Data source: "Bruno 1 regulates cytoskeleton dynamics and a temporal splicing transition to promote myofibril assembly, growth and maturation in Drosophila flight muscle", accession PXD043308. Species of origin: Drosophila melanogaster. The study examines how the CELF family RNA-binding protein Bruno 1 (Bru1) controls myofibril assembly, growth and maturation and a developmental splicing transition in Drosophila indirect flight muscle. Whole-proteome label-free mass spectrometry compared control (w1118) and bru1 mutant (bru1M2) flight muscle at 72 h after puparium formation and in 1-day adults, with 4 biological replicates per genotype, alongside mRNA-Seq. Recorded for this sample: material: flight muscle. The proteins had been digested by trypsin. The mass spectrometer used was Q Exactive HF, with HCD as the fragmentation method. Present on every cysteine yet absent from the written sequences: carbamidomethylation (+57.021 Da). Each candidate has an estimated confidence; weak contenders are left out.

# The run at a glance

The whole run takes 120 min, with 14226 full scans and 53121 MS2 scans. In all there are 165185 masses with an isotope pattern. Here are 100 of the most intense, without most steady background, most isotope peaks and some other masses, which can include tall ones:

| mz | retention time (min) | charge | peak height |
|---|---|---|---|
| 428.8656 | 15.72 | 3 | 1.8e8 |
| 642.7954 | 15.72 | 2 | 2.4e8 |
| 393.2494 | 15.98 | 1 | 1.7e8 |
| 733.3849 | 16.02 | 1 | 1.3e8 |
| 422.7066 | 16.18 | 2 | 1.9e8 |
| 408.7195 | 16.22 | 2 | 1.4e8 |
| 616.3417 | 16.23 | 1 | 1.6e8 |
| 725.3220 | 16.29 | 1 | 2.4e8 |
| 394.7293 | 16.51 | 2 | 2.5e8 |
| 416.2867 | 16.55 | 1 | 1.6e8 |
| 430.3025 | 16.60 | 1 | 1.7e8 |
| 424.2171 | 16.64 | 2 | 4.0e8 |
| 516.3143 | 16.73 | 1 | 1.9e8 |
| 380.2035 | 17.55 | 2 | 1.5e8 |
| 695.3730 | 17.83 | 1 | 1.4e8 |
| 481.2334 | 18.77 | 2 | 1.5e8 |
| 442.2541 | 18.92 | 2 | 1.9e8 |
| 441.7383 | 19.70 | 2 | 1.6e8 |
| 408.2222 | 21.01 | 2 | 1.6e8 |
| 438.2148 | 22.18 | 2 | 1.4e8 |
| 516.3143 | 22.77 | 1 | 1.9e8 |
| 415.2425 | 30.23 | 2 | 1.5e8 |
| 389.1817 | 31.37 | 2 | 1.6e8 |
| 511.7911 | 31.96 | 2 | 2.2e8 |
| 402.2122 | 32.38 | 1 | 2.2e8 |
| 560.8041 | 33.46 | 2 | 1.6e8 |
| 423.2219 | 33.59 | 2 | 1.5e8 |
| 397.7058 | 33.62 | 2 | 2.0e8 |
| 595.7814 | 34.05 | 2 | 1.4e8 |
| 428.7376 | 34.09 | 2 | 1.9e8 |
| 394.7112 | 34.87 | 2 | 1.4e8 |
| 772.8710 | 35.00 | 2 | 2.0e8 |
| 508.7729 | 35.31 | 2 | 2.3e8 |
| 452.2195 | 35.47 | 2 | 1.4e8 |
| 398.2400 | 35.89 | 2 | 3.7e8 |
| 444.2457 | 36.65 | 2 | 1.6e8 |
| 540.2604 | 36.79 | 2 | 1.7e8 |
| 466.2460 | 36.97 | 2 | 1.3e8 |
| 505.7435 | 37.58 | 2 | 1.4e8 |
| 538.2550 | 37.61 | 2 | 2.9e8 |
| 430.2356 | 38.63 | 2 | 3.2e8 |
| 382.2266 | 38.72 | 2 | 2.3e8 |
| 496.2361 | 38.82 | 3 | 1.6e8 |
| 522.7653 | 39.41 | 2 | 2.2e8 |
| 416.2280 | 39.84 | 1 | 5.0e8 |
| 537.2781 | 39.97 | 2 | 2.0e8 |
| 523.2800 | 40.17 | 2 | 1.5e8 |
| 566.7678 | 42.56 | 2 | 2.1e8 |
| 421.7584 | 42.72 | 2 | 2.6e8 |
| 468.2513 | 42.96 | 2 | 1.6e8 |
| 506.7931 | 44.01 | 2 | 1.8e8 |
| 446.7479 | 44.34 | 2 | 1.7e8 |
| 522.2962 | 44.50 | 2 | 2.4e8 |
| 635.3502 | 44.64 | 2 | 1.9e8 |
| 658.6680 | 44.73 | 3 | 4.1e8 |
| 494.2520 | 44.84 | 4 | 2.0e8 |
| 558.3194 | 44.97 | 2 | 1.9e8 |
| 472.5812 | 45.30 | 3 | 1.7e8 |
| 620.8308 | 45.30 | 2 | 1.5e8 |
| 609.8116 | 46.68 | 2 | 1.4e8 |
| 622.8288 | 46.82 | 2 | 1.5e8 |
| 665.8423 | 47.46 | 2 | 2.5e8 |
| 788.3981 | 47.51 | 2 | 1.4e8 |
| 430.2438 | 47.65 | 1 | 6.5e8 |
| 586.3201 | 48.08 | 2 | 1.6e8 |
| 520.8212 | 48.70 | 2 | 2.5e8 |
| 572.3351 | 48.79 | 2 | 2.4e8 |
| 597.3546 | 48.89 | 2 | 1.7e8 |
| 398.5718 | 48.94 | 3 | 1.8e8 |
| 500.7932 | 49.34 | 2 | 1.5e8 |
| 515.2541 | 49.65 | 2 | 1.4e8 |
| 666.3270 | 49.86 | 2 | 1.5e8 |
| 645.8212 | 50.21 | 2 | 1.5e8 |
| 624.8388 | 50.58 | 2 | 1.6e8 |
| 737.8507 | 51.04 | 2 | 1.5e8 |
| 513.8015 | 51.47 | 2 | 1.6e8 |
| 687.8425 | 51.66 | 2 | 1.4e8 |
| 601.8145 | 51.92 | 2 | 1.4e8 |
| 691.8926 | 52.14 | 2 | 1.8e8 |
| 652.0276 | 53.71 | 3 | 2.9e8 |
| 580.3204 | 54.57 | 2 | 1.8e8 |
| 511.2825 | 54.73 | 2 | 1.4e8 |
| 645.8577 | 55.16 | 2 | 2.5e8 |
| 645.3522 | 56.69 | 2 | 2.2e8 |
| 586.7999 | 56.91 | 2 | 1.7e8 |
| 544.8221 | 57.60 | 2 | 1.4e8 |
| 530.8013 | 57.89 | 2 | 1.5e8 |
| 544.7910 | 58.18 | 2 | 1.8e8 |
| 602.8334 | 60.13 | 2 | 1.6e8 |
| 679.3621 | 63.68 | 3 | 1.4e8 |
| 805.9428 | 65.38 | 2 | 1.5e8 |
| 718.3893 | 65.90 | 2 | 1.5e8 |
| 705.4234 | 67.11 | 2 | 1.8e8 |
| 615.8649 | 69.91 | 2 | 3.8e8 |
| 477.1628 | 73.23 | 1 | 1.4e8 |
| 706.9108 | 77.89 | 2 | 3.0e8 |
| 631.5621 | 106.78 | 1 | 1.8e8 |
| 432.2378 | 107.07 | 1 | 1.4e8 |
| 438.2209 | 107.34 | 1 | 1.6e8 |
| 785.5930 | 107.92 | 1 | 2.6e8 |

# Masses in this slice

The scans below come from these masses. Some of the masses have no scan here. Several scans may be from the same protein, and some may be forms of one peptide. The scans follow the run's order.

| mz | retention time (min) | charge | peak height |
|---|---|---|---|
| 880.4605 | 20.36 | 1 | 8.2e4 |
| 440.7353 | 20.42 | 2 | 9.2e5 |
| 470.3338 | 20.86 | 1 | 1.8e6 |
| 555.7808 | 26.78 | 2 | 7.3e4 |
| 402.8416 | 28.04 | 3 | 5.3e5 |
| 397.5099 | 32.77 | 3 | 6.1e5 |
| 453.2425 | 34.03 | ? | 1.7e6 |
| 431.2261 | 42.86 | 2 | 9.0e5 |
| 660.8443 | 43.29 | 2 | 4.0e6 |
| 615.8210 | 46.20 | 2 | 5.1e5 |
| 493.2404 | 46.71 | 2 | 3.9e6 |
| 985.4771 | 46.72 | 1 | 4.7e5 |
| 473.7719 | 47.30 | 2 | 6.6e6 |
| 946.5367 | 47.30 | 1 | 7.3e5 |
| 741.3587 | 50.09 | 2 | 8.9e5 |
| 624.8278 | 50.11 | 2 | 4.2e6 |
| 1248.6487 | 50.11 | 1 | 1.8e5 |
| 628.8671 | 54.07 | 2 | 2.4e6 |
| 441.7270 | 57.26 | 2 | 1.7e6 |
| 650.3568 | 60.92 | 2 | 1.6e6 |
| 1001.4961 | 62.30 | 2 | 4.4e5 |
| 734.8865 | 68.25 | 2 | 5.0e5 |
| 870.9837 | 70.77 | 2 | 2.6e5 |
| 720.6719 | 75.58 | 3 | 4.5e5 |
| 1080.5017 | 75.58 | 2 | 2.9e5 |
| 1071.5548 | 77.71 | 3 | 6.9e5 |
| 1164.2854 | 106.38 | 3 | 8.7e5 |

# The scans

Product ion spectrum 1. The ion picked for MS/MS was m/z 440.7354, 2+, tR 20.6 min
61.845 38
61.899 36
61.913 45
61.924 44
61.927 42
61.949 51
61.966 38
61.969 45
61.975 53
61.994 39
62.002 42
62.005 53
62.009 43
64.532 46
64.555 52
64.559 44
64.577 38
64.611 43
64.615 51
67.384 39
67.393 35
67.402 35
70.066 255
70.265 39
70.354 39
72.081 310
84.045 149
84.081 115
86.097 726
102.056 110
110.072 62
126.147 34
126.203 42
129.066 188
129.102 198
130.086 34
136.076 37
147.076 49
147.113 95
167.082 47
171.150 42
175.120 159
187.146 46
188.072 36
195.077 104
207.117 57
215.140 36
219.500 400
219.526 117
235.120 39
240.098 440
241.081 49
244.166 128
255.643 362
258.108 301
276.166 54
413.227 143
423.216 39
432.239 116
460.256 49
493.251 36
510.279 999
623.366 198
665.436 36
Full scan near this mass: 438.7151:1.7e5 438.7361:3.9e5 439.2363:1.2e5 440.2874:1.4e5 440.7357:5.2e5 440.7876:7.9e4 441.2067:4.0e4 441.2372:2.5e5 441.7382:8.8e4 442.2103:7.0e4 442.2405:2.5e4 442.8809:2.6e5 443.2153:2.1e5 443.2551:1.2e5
Peak assignments: 175.120 (y1 +R), 276.166 (y2 +T), 413.227 (y3 +H), 510.279 (y4 +P), 255.643 (y4++), 623.366 (y5 +L), 258.108 (b2 +EQ), 493.251 (y4-NH3), 240.098 (b2-H2O), 241.081 (b2-NH3), 102.056 (a1), 235.120 (int(PH)), 70.066 (P immonium), 84.045 (E-H2O immonium), 86.097 (L/I immonium), 110.072 (H immonium)
Best candidate: EQLPHTR
Estimated confidence: 99%
Source protein: GH15894p (cg2736, Q9W0X1)

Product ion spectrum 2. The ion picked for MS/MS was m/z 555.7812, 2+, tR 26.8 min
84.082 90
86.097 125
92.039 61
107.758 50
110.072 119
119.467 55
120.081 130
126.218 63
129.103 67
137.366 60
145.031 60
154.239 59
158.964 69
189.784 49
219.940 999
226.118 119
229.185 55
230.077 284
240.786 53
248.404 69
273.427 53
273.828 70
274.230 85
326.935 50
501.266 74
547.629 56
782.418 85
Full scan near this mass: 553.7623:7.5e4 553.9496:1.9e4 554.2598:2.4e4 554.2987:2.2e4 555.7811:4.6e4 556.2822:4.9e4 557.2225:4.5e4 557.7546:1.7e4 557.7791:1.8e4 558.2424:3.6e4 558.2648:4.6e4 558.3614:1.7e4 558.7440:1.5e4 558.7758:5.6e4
Peak assignments: 782.418 (y6), 230.077 (b2 +DN), 129.103 (y1-H2O), 84.082 (K-NH3 immonium), 86.097 (L/I immonium), 110.072 (H immonium)
Best candidate: DNVLQEHQK
Estimated confidence: 65%
Source protein: Discs large 5, isoform A (Dlg5, Q9VKG8), if the peptide is right

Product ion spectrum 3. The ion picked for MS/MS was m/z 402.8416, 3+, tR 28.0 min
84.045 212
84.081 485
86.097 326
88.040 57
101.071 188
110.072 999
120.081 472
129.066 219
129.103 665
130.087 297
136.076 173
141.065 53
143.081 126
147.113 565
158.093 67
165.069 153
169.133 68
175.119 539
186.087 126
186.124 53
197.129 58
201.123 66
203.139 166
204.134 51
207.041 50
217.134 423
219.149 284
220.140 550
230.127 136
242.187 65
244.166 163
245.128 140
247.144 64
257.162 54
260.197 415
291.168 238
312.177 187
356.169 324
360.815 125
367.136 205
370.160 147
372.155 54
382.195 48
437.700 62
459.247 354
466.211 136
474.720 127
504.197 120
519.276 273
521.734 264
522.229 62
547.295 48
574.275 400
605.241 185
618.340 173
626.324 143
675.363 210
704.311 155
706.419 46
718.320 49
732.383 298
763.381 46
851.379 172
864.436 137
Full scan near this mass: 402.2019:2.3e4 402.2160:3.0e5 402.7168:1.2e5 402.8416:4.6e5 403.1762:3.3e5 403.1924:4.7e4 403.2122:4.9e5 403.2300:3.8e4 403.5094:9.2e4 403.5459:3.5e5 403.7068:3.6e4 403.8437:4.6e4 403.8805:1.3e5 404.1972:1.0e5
Peak assignments: 175.119 (y1 +R), 312.177 (y2 +H), 459.247 (y3 +F), 230.127 (y3++), 574.275 (y4 +D), 356.169 (y5++ +H), 437.700 (y6++ +Y), 466.211 (y7++ +G), 158.093 (y1-NH3), 521.734 (y8-NH3++), 84.045 (Q-NH3 immonium), 88.040 (D immonium), 101.071 (Q immonium), 110.072 (H immonium), 120.081 (F immonium), 136.076 (Y immonium)
Best candidate: M[Oxidation]QGYHDFHR
Estimated confidence: 99%
Source protein: Transmembrane protein 192 (B5RJF0)

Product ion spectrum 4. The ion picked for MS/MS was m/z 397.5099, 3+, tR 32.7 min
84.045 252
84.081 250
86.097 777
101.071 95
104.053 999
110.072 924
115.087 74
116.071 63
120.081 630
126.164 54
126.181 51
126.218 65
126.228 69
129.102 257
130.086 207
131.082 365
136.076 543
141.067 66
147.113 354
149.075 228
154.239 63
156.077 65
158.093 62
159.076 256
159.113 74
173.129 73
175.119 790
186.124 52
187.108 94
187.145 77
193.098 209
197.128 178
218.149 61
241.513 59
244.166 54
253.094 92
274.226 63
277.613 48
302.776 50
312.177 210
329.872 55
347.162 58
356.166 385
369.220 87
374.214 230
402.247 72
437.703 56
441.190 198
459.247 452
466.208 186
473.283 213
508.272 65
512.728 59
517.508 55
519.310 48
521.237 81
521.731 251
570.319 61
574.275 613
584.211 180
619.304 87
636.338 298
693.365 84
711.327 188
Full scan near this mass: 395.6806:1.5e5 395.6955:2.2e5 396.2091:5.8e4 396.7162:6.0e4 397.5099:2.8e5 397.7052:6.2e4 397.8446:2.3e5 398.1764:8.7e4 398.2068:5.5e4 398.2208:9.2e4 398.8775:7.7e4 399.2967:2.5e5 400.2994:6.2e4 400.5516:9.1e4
Against scan 3, this peptide measures about 16.00 Da lighter. The peaks in common include scan 3's y1, y2, y3, y4, y5++, y6++ and y7++.
Peak assignments: 175.119 (y1 +R), 312.177 (y2 +H), 459.247 (y3 +F), 574.275 (y4 +D), 711.327 (y5 +H), 356.166 (y5++), 437.703 (y6++ +Y), 466.208 (y7++ +G), 158.093 (y1-NH3), 347.162 (y5-H2O++), 521.237 (y8-H2O++), 521.731 (y8-NH3++), 253.094 (int(HD)), 84.045 (Q-NH3 immonium), 101.071 (Q immonium), 104.053 (M immonium), 110.072 (H immonium), 120.081 (F immonium), 136.076 (Y immonium)
Best candidate: MQGYHDFHR
Estimated confidence: 99%
Source protein: Transmembrane protein 192 (B5RJF0)

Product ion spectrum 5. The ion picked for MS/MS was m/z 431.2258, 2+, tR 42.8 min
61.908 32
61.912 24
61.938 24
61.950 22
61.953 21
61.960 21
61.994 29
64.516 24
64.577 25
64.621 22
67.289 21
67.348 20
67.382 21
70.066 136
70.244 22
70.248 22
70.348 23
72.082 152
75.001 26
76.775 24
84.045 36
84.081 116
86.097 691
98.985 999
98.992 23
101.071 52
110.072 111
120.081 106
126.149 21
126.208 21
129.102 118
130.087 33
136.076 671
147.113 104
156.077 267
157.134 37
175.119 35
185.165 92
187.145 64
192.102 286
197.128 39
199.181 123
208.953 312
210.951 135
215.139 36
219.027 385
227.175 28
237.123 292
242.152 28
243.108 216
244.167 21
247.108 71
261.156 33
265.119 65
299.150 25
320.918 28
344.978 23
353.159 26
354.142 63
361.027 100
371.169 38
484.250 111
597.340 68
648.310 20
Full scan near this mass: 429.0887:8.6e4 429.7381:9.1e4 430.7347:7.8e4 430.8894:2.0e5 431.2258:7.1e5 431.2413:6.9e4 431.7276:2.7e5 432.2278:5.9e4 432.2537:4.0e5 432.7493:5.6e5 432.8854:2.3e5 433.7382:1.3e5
Peak assignments: 156.077 (y1 +H), 243.108 (y2 +S), 371.169 (y3 +Q), 484.250 (y4 +L), 597.340 (y5 +L), 265.119 (b2 +YT), 353.159 (y3-H2O), 354.142 (y3-NH3), 247.108 (b2-H2O), 237.123 (a2), 84.045 (Q-NH3 immonium), 86.097 (L/I immonium), 101.071 (Q immonium), 110.072 (H immonium), 136.076 (Y immonium)
Best candidate: YTLLQSH
Estimated confidence: 99%
Source protein: GH15894p (cg2736, Q9W0X1)

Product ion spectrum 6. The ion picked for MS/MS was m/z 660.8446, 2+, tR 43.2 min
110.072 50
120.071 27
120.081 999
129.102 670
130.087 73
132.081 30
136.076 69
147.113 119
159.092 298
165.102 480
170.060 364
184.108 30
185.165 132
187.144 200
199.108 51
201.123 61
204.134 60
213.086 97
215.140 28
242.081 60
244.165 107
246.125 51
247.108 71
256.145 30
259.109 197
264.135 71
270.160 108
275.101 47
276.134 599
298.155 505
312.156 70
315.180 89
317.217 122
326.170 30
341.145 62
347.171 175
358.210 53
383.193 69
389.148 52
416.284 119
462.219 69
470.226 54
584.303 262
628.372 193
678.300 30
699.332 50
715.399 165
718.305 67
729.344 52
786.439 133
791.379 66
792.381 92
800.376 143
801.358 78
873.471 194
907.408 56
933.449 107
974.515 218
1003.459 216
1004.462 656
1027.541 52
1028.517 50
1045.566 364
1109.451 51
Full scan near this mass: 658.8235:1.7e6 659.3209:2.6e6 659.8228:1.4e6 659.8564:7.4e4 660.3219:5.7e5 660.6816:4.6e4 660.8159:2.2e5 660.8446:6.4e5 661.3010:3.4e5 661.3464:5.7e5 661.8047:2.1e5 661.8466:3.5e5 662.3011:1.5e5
Peak assignments: 147.113 (y1 +K), 317.217 (y3 +AV), 416.284 (y4 +V), 628.372 (y6 +PD), 715.399 (y7 +S), 358.210 (y7++), 786.439 (y8 +A), 873.471 (y9 +S), 974.515 (y10 +T), 1045.566 (y11 +A), 276.134 (b2 +FQ), 347.171 (b3 +A), 1004.462 (b10), 129.102 (y1-H2O), 130.087 (y1-NH3), 1027.541 (y11-H2O), 1028.517 (y11-NH3), 259.109 (b2-NH3), 213.086 (int(PD)), 312.156 (int(PDV)), 383.193 (int(PDVA)), 120.081 (F immonium)
Best candidate: FQATSASPDVAVK
Estimated confidence: 99%
Source protein: GH15894p (cg2736, Q9W0X1)

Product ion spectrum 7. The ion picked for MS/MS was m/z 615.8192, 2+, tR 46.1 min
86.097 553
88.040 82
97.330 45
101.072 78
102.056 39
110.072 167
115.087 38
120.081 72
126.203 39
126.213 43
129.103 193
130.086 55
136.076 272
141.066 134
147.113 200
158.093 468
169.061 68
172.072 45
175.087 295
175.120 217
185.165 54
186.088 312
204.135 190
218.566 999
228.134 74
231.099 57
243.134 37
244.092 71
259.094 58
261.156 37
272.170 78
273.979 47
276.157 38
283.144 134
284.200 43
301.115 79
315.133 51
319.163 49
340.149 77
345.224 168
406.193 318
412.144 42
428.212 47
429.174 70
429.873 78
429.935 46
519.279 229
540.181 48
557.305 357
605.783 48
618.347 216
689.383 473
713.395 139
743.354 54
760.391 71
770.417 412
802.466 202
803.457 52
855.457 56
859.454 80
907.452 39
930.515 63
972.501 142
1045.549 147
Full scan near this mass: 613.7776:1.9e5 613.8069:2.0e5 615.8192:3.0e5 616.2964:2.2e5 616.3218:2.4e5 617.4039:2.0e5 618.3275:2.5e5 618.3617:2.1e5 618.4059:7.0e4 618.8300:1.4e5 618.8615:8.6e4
Peak assignments: 147.113 (y1 +K), 204.135 (y2 +G), 319.163 (y3 +D), 406.193 (y4 +S), 519.279 (y5 +L), 618.347 (y6 +V), 689.383 (y7 +A), 802.466 (y8 +I), 1045.549 (y10 +DQ), 186.088 (b2 +NA), 301.115 (b3 +D), 429.174 (b4 +Q), 129.103 (y1-H2O), 130.086 (y1-NH3), 169.061 (b2-NH3), 412.144 (b4-NH3), 158.093 (a2), 244.092 (int(DQ)), 315.133 (int(ADQ)), 428.212 (int(ADQI)), 86.097 (L/I immonium), 88.040 (D immonium), 101.072 (Q immonium)
Best candidate: NADQIAVLSDGK
Estimated confidence: 99%
Source protein: LD18126p (EG:171D11.2, Q8SWW9)

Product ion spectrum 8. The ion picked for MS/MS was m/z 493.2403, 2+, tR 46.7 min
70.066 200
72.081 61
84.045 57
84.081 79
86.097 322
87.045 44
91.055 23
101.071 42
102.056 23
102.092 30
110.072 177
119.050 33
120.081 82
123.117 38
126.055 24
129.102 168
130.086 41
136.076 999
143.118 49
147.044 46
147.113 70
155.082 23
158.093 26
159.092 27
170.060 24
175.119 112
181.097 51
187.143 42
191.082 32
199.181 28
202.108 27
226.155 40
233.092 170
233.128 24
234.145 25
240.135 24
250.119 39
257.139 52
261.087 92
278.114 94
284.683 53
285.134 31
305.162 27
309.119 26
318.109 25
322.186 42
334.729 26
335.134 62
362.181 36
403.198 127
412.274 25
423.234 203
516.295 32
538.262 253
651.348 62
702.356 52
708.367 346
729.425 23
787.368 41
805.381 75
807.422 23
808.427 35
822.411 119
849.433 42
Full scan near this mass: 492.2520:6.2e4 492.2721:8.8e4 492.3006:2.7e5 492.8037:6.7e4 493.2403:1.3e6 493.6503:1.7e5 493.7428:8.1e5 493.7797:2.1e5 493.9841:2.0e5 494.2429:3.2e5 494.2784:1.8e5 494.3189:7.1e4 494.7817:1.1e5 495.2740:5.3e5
Peak assignments: 175.119 (y1 +R), 322.186 (y2 +F), 423.234 (y3 +T), 538.262 (y4 +D), 651.348 (y5 +L), 708.367 (y6 +G), 822.411 (y7 +N), 278.114 (b2 +YN), 335.134 (b3 +G), 158.093 (y1-NH3), 305.162 (y2-NH3), 805.381 (y7-NH3), 403.198 (y7-NH3++), 261.087 (b2-NH3), 318.109 (b3-NH3), 250.119 (a2), 86.097 (L/I immonium), 120.081 (F immonium), 136.076 (Y immonium)
Best candidate: YNGLDTFR
Estimated confidence: 99%
Source protein: GH15894p (cg2736, Q9W0X1)

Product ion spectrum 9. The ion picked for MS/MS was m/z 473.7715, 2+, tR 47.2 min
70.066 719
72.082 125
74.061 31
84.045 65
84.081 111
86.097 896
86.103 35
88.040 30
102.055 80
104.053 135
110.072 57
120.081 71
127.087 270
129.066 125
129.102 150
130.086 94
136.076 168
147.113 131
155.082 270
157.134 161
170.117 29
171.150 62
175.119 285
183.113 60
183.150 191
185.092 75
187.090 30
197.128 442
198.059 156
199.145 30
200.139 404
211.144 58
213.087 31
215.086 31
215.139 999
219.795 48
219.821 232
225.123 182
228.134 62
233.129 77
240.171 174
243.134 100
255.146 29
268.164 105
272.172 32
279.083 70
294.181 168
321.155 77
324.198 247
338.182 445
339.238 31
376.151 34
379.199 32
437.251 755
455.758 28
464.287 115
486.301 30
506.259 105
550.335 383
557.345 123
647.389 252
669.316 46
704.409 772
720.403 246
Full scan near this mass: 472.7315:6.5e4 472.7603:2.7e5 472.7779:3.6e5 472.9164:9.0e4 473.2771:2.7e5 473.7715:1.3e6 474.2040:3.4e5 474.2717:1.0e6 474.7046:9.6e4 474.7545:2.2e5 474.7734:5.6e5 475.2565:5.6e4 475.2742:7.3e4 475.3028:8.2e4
Peak assignments: 175.119 (y1 +R), 338.182 (y2 +Y), 437.251 (y3 +V), 550.335 (y4 +I), 647.389 (y5 +P), 324.198 (y5++), 704.409 (y6 +G), 243.134 (b2 +EI), 321.155 (y2-NH3), 225.123 (b2-H2O), 379.199 (b4-H2O), 102.055 (a1), 215.139 (a2), 127.087 (int(GP-CO)), 155.082 (int(GP)), 183.150 (int(PI-CO)), 211.144 (int(PI)), 268.164 (int(IGP)), 70.066 (P immonium), 72.082 (V immonium), 84.045 (E-H2O immonium), 86.097 (L/I immonium), 136.076 (Y immonium)
Best candidate: EIGPIVYR
Estimated confidence: 99%
Source protein: GH15894p (cg2736, Q9W0X1)

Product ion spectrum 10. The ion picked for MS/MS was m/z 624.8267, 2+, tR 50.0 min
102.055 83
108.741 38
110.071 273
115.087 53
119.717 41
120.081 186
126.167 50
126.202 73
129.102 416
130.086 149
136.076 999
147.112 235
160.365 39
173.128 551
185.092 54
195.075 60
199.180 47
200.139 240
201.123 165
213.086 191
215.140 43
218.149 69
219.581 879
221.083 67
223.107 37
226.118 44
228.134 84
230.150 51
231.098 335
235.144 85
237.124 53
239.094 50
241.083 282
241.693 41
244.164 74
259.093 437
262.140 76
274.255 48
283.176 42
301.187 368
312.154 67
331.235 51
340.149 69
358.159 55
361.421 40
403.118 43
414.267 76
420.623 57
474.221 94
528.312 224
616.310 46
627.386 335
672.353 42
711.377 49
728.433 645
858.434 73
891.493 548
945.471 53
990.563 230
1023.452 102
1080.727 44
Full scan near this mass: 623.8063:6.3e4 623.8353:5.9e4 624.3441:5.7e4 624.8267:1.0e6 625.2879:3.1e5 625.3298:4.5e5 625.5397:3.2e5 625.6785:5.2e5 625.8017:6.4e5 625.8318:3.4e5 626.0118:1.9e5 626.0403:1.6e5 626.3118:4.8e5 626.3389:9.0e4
Peak assignments: 147.112 (y1 +K), 244.164 (y2 +P), 301.187 (y3 +G), 414.267 (y4 +I), 528.312 (y5 +N), 627.386 (y6 +V), 728.433 (y7 +T), 891.493 (y8 +Y), 990.563 (y9 +V), 259.093 (b2 +EE), 358.159 (b3 +V), 129.102 (y1-H2O), 130.086 (y1-NH3), 283.176 (y3-H2O), 241.083 (b2-H2O), 340.149 (b3-H2O), 102.055 (a1), 231.098 (a2), 616.310 (precursor-NH3++), 173.128 (int(TV-CO)), 200.139 (int(NI-CO)), 201.123 (int(TV)), 228.134 (int(NI)), 136.076 (Y immonium)
Best candidate: EEVYTVNIGPK
Estimated confidence: 99%
Source protein: GH15894p (cg2736, Q9W0X1)

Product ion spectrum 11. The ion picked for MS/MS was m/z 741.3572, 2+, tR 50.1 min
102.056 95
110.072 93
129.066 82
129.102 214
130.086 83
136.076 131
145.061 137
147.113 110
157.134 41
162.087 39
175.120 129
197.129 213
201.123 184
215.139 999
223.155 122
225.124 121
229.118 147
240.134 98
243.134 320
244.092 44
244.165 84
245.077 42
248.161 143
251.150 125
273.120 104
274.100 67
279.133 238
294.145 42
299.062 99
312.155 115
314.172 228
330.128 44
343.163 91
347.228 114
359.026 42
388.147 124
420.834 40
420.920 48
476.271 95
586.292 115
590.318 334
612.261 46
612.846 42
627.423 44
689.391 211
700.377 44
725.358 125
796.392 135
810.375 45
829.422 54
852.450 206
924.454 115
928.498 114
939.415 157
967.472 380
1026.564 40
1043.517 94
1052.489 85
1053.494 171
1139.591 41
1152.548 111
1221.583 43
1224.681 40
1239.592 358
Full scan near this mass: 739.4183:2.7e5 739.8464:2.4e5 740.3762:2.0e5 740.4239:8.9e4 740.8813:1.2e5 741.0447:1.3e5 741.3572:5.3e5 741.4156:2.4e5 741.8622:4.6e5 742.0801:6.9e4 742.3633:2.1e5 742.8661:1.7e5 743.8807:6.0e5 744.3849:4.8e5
Peak assignments: 147.113 (y1 +K), 248.161 (y2 +T), 347.228 (y3 +V), 476.271 (y4 +E), 590.318 (y5 +N), 689.391 (y6 +V), 852.450 (y7 +Y), 967.472 (y8 +D), 1152.548 (y10 +GQ), 1239.592 (y11 +S), 243.134 (b2 +EI), 129.102 (y1-H2O), 130.086 (y1-NH3), 1221.583 (y11-H2O), 225.124 (b2-H2O), 312.155 (b3-H2O), 612.261 (b6-H2O), 102.056 (a1), 215.139 (a2), 145.061 (int(SG)), 201.123 (int(IS)), 229.118 (int(EV)), 244.092 (int(QD)), 273.120 (int(SGQ)), 343.163 (int(VNE)), 388.147 (int(SGQD)), 136.076 (Y immonium)
Best candidate: EISGQDYVNEVTK
Estimated confidence: 99%
Source protein: Phosducin-like protein 2 (PhLP2, Q8MR62)

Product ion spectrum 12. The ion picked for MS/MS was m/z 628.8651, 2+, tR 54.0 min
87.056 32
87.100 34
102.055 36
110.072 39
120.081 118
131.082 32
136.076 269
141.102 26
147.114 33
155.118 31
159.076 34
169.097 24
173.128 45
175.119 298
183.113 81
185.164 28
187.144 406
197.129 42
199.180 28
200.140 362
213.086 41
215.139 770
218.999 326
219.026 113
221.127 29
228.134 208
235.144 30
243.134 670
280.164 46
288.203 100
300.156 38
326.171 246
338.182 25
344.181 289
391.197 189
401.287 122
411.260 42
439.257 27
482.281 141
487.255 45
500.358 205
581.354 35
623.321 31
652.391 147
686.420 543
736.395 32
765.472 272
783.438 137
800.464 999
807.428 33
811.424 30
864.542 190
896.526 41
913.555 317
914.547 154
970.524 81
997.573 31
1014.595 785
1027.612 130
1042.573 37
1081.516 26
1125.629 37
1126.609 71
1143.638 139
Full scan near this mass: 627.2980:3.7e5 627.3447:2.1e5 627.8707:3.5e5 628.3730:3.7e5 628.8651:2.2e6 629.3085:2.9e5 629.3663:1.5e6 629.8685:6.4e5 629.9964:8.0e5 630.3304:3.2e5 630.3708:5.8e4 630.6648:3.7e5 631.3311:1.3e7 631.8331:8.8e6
Peak assignments: 175.119 (y1 +R), 288.203 (y2 +I), 401.287 (y3 +I), 500.358 (y4 +V), 686.420 (y6 +GE), 800.464 (y7 +N), 913.555 (y8 +L), 1014.595 (y9 +T), 1143.638 (y10 +E), 243.134 (b2 +IE), 344.181 (b3 +T), 783.438 (y7-NH3), 896.526 (y8-NH3), 997.573 (y9-NH3), 1125.629 (y10-H2O), 1126.609 (y10-NH3), 326.171 (b3-H2O), 439.257 (b4-H2O), 215.139 (a2), 200.140 (int(LN-CO)), 228.134 (int(LN)), 87.056 (N immonium), 102.055 (E immonium)
Best candidate: IETLNGEVIIR
Estimated confidence: 99%
Source protein: GH15894p (cg2736, Q9W0X1)

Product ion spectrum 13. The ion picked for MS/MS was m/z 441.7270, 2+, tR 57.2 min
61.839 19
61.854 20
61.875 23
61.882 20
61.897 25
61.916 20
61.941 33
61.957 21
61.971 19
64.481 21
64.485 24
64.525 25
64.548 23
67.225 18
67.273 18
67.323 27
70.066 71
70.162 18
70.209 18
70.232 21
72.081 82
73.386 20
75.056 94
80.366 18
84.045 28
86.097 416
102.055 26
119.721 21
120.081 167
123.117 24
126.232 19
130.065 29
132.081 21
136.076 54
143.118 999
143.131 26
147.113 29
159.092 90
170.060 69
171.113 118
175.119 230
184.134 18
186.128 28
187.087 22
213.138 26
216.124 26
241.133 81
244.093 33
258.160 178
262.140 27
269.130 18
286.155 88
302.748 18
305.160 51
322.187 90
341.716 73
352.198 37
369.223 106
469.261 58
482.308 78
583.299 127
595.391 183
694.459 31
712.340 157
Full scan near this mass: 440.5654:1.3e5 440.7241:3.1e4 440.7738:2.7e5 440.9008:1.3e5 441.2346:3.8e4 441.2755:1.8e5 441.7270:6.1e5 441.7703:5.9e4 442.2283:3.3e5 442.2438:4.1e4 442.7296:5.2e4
Peak assignments: 175.119 (y1 +R), 322.187 (y2 +F), 583.299 (y4 +NF), 712.340 (y5 +E), 171.113 (b2 +GI), 305.160 (y2-NH3), 143.118 (a2), 244.093 (int(EN)), 84.045 (E-H2O immonium), 86.097 (L/I immonium), 102.055 (E immonium), 120.081 (F immonium)
Best candidate: GIENFFR
Estimated confidence: 98%
Source protein: GH15894p (cg2736, Q9W0X1)
Likely co-fragmented peptide: WVLLPPR, charge 2, m/z 440.77; its peaks: 286.155 (b2), 369.223 (y3), 482.308 (y4), 595.391 (y5), 694.459 (y6)

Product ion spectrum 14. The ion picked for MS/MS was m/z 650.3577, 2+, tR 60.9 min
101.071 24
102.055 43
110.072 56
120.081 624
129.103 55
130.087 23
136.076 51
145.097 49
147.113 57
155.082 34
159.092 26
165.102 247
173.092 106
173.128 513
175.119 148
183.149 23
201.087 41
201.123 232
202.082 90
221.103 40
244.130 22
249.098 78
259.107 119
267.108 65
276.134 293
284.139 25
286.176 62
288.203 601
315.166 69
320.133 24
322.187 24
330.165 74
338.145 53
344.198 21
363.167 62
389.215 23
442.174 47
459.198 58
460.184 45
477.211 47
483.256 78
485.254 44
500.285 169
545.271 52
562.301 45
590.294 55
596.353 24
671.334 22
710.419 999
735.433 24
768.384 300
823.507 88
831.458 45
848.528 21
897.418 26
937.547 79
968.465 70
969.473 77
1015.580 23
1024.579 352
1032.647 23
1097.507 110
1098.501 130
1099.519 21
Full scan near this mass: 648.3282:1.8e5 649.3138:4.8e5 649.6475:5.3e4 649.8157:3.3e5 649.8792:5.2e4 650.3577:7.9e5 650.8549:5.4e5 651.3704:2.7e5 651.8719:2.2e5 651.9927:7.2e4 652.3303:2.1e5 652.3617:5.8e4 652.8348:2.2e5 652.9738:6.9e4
Peak assignments: 175.119 (y1 +R), 288.203 (y2 +L), 500.285 (y4 +PD), 710.419 (y6 +PI), 823.507 (y7 +I), 937.547 (y8 +N), 1024.579 (y9 +S), 276.134 (b2 +FQ), 363.167 (b3 +S), 477.211 (b4 +N), 590.294 (b5 +I), 483.256 (y4-NH3), 259.107 (b2-NH3), 459.198 (b4-H2O), 460.184 (b4-NH3), 562.301 (a5), 202.082 (int(SN)), 315.166 (int(SNI)), 101.071 (Q immonium), 120.081 (F immonium)
Best candidate: FQSNIPIPDLR
Estimated confidence: 99%
Source protein: GH15894p (cg2736, Q9W0X1)

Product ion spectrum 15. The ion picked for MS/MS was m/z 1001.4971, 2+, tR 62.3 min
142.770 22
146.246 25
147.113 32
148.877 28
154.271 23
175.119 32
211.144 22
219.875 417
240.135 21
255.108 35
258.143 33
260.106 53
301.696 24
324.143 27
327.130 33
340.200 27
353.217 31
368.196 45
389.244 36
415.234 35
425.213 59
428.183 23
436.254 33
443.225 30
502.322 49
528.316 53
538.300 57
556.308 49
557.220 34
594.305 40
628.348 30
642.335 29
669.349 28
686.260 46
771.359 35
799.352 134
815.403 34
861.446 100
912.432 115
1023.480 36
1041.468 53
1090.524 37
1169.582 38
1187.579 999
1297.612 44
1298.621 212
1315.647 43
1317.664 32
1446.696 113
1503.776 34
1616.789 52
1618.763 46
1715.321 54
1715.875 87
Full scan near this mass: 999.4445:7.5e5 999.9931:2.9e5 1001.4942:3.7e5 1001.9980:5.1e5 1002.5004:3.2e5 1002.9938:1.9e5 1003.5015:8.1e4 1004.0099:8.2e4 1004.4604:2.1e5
Peak assignments: 147.113 (y1 +K), 389.244 (y3 +LE), 502.322 (y4 +L), 861.446 (y7 +TEE), 1090.524 (y10 +GGD), 1187.579 (y11 +P), 594.305 (y11++), 1315.647 (y12 +Q), 1446.696 (y13 +M), 1616.789 (y15 +GL), 443.225 (b6), 556.308 (b7 +L), 815.403 (b9 +MQ), 258.143 (y2-H2O), 1169.582 (y11-H2O), 1297.612 (y12-H2O), 1298.621 (y12-NH3), 255.108 (b4-H2O), 368.196 (b5-H2O), 425.213 (b6-H2O), 538.300 (b7-H2O), 669.349 (b8-H2O), 528.316 (a7), 260.106 (int(MQ)), 327.130 (int(PGGD)), 557.220 (int(PGGDTE))
Best candidate: AGGSLGLMQPGGDTEELLEK
Estimated confidence: 99%
Source protein: Transmembrane protein 192 (B5RJF0)

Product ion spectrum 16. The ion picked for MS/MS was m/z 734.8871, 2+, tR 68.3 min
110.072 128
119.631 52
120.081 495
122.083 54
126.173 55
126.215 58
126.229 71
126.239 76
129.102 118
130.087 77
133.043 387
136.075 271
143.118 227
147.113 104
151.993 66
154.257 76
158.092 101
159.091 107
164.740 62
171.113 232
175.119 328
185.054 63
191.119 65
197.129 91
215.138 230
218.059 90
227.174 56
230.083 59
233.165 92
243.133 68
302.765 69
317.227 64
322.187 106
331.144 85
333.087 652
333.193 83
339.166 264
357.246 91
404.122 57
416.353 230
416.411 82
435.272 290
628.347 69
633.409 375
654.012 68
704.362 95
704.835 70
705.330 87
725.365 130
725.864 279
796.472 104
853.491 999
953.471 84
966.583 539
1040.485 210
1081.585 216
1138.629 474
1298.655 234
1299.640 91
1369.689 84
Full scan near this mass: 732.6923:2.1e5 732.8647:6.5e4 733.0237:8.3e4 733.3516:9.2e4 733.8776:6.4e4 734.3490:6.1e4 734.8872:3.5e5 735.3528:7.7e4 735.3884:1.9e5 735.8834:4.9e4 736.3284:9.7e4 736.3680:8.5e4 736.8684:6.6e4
Peak assignments: 175.119 (y1 +R), 322.187 (y2 +F), 435.272 (y3 +L), 633.409 (y5 +VV), 796.472 (y6 +Y), 853.491 (y7 +G), 966.583 (y8 +L), 1138.629 (y10 +GD), 1298.655 (y11 +C), 1369.689 (y12 +A), 171.113 (b2 +VA), 331.144 (b3 +C), 158.092 (y1-NH3), 143.118 (a2), 218.059 (int(CG)), 333.087 (int(CGD)), 404.122 (int(ACGD)), 120.081 (F immonium), 133.043 (C(cam) immonium), 136.075 (Y immonium)
Best candidate: VACGDLGYVVLFR
Estimated confidence: 99%
Source protein: GH15894p (cg2736, Q9W0X1)

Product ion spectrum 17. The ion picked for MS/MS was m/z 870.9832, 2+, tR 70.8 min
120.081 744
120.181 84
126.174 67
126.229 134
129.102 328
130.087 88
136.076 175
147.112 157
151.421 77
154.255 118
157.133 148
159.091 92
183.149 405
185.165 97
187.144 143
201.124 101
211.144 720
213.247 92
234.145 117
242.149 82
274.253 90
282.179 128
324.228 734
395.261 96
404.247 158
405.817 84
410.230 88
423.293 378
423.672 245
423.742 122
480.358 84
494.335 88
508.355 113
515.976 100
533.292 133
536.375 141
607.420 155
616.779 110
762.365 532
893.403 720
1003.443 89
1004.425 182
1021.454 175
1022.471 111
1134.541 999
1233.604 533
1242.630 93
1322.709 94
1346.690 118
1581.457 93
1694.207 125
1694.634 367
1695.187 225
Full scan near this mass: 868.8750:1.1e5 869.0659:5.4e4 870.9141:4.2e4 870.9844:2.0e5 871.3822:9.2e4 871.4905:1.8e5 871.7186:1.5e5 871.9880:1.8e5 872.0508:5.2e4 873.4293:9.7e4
Peak assignments: 147.112 (y1 +K), 234.145 (y2 +S), 404.247 (y4 +GI), 533.292 (y5 +E), 762.365 (y8 +GGD), 893.403 (y9 +M), 1021.454 (y10 +Q), 1134.541 (y11 +L), 1233.604 (y12 +V), 1346.690 (y13 +L), 282.179 (b3 +LAP), 395.261 (b4 +L), 508.355 (b5 +L), 607.420 (b6 +V), 129.102 (y1-H2O), 130.087 (y1-NH3), 1003.443 (y10-H2O), 1004.425 (y10-NH3), 157.133 (a2), 183.149 (int(PL-CO)), 201.124 (int(IS)), 211.144 (int(PL)), 242.149 (int(LQ)), 324.228 (int(PLL)), 423.293 (int(PLLV)), 536.375 (int(PLLVL))
Best candidate: LAPLLVLQMGGDEGISK
Estimated confidence: 99%
Source protein: Interferon-related developmental regulator 1 (Ifrd1, Q9VQI5)

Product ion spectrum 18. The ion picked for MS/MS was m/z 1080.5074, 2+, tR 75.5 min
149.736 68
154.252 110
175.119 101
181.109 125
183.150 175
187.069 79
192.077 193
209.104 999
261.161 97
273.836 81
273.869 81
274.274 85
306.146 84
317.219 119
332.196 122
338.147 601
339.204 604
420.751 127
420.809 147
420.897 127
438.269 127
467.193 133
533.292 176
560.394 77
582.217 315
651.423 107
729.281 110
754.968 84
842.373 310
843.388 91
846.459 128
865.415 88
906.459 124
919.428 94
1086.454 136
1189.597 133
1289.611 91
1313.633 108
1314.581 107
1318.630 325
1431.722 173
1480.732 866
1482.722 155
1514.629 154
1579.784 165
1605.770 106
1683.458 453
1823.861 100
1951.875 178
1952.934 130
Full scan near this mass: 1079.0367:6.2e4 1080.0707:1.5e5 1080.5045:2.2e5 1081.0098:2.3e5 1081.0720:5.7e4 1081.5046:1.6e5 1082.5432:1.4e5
Peak assignments: 317.219 (y3 +AVK), 533.292 (y5 +SE), 846.459 (y8 +AEL), 1189.597 (y11 +DDI), 1318.630 (y12 +E), 1431.722 (y13 +L), 209.104 (b2 +AH), 338.147 (b3 +E), 467.193 (b4 +E), 582.217 (b5 +D), 729.281 (b6 +F), 842.373 (b7 +L), 1514.629 (b13), 181.109 (a2), 261.161 (int(FL))
Best candidate: AHEEDFLEDDIAELSEAVK
Estimated confidence: 99%
Source protein: Interferon-related developmental regulator 1 (Ifrd1, Q9VQI5)

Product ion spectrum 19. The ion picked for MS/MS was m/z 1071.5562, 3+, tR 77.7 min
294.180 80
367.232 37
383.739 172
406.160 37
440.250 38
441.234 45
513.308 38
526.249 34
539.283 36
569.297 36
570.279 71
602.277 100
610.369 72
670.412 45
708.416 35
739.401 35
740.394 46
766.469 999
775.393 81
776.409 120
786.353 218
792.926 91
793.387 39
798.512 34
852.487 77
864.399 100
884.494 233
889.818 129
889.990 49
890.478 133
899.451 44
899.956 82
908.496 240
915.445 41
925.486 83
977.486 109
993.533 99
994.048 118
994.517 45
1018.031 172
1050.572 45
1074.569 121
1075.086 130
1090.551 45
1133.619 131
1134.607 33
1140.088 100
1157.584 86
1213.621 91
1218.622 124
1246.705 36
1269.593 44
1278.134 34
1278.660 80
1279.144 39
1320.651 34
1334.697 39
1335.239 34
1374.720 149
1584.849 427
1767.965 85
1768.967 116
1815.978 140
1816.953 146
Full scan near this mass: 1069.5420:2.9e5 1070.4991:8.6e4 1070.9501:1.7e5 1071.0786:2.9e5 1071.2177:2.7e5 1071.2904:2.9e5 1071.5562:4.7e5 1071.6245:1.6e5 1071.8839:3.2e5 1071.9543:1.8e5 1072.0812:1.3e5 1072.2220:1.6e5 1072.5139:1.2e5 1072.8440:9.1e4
Peak assignments: 513.308 (y4), 766.469 (y6 +PR), 383.739 (y6++), 776.409 (y13++), 925.486 (y17++), 1018.031 (y19++ +GQ), 1074.569 (y20++ +L), 1140.088 (y21++ +M), 1213.621 (y22++ +F), 1278.134 (y23++ +E), 1334.697 (y24++ +L), 526.249 (b5-H2O), 915.445 (b8-H2O), 441.234 (int(PTEI))
Best candidate: LTAEELEFMLGQAGAVPTEITEDPRPQIR as its M+1 isotope
Estimated confidence: 90%
Source protein: Phosducin-like protein 2 (PhLP2, Q8MR62)

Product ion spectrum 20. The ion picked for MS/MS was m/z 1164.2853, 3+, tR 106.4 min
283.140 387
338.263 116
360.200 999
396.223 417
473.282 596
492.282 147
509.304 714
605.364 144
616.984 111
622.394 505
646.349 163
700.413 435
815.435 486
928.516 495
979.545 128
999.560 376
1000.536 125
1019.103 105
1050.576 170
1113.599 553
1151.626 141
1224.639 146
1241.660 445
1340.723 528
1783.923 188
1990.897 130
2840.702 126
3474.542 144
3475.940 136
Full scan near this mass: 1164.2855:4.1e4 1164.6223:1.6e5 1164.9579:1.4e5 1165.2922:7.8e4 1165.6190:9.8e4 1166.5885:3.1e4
Peak assignments: 360.200 (y3 +QGR), 473.282 (y4 +I), 700.413 (y6 +NL), 815.435 (y7 +D), 928.516 (y8 +L), 999.560 (y9 +A), 1113.599 (y10 +N), 1241.660 (y11 +Q), 1340.723 (y12 +V), 1783.923 (y16), 283.140 (b3 +NPA), 396.223 (b4 +I), 509.304 (b5 +L), 622.394 (b6 +I), 979.545 (b9 +LDE), 1050.576 (b10 +A), 1151.626 (b11 +T), 1224.639 (y11-NH3), 492.282 (b5-NH3), 605.364 (b6-NH3)
Best candidate: NPAILILDEATSALDAVSENLVQNALDNLIQGR
Estimated confidence: 99%
Source protein: LD18126p (EG:171D11.2, Q8SWW9)

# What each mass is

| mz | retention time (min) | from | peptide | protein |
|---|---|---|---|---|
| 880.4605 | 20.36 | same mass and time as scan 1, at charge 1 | EQLPHTR | GH15894p (Q9W0X1) |
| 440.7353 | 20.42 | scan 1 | EQLPHTR | GH15894p (Q9W0X1) |
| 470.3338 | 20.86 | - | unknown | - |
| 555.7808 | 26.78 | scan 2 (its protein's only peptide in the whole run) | DNVLQEHQK (uncertain) | Dlg5, if the peptide is right (rests on one peptide) |
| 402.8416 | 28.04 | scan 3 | M[Oxidation]QGYHDFHR | Transmembrane protein 192 (B5RJF0) |
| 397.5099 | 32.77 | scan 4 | MQGYHDFHR | Transmembrane protein 192 (B5RJF0) |
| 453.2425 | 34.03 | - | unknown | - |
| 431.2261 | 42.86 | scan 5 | YTLLQSH | GH15894p (Q9W0X1) |
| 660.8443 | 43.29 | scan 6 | FQATSASPDVAVK | GH15894p (Q9W0X1) |
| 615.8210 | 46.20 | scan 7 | NADQIAVLSDGK | EG:171D11.2 |
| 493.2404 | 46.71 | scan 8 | YNGLDTFR | GH15894p (Q9W0X1) |
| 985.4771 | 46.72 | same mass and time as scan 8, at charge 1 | YNGLDTFR | GH15894p (Q9W0X1) |
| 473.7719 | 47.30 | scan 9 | EIGPIVYR | GH15894p (Q9W0X1) |
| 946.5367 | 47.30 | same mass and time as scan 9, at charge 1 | EIGPIVYR | GH15894p (Q9W0X1) |
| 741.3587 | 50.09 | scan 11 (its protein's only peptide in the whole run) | EISGQDYVNEVTK | PhLP2 (rests on one peptide) |
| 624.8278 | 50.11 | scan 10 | EEVYTVNIGPK | GH15894p (Q9W0X1) |
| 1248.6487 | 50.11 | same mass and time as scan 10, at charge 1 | EEVYTVNIGPK | GH15894p (Q9W0X1) |
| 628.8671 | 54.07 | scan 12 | IETLNGEVIIR | GH15894p (Q9W0X1) |
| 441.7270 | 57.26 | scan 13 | GIENFFR | GH15894p (Q9W0X1) |
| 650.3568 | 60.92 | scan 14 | FQSNIPIPDLR | GH15894p (Q9W0X1) |
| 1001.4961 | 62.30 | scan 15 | AGGSLGLMQPGGDTEELLEK | Transmembrane protein 192 (B5RJF0) |
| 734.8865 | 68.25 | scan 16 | VACGDLGYVVLFR | GH15894p (Q9W0X1) |
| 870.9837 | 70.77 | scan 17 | LAPLLVLQMGGDEGISK | Ifrd1 |
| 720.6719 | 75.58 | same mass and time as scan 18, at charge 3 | AHEEDFLEDDIAELSEAVK | Ifrd1 |
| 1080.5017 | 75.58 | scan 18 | AHEEDFLEDDIAELSEAVK | Ifrd1 |
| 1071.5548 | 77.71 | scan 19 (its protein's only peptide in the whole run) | LTAEELEFMLGQAGAVPTEITEDPRPQIR as its M+1 isotope | PhLP2 (rests on one peptide) |
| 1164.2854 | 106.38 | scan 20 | NPAILILDEATSALDAVSENLVQNALDNLIQGR | EG:171D11.2 |

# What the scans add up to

- Scans 1, 5, 6, 8, 9, 10, 12, 13, 14 and 16: 10 peptides of GH15894p (cg2736, Q9W0X1). These scans cover residues 85-92, 210-220, 222-246, 297-311, 391-401, 467-479 and 495-507 of its 507 residues.
- Scans 3, 4 and 15: 2 peptides of Transmembrane protein 192 (B5RJF0). These scans cover residues 129-137 and 228-247 of its 282 residues.
- Scans 7 and 20: 2 peptides of LD18126p (EG:171D11.2, Q8SWW9). These scans cover residues 604-636 and 650-661 of its 692 residues.
- Scans 11 and 19: 2 peptides of Phosducin-like protein 2 (PhLP2, Q8MR62). These scans cover residues 104-116 and 197-225 of its 240 residues.
- Scans 17 and 18: 2 peptides of Interferon-related developmental regulator 1 (Ifrd1, Q9VQI5). These scans cover residues 119-135 and 274-292 of its 425 residues.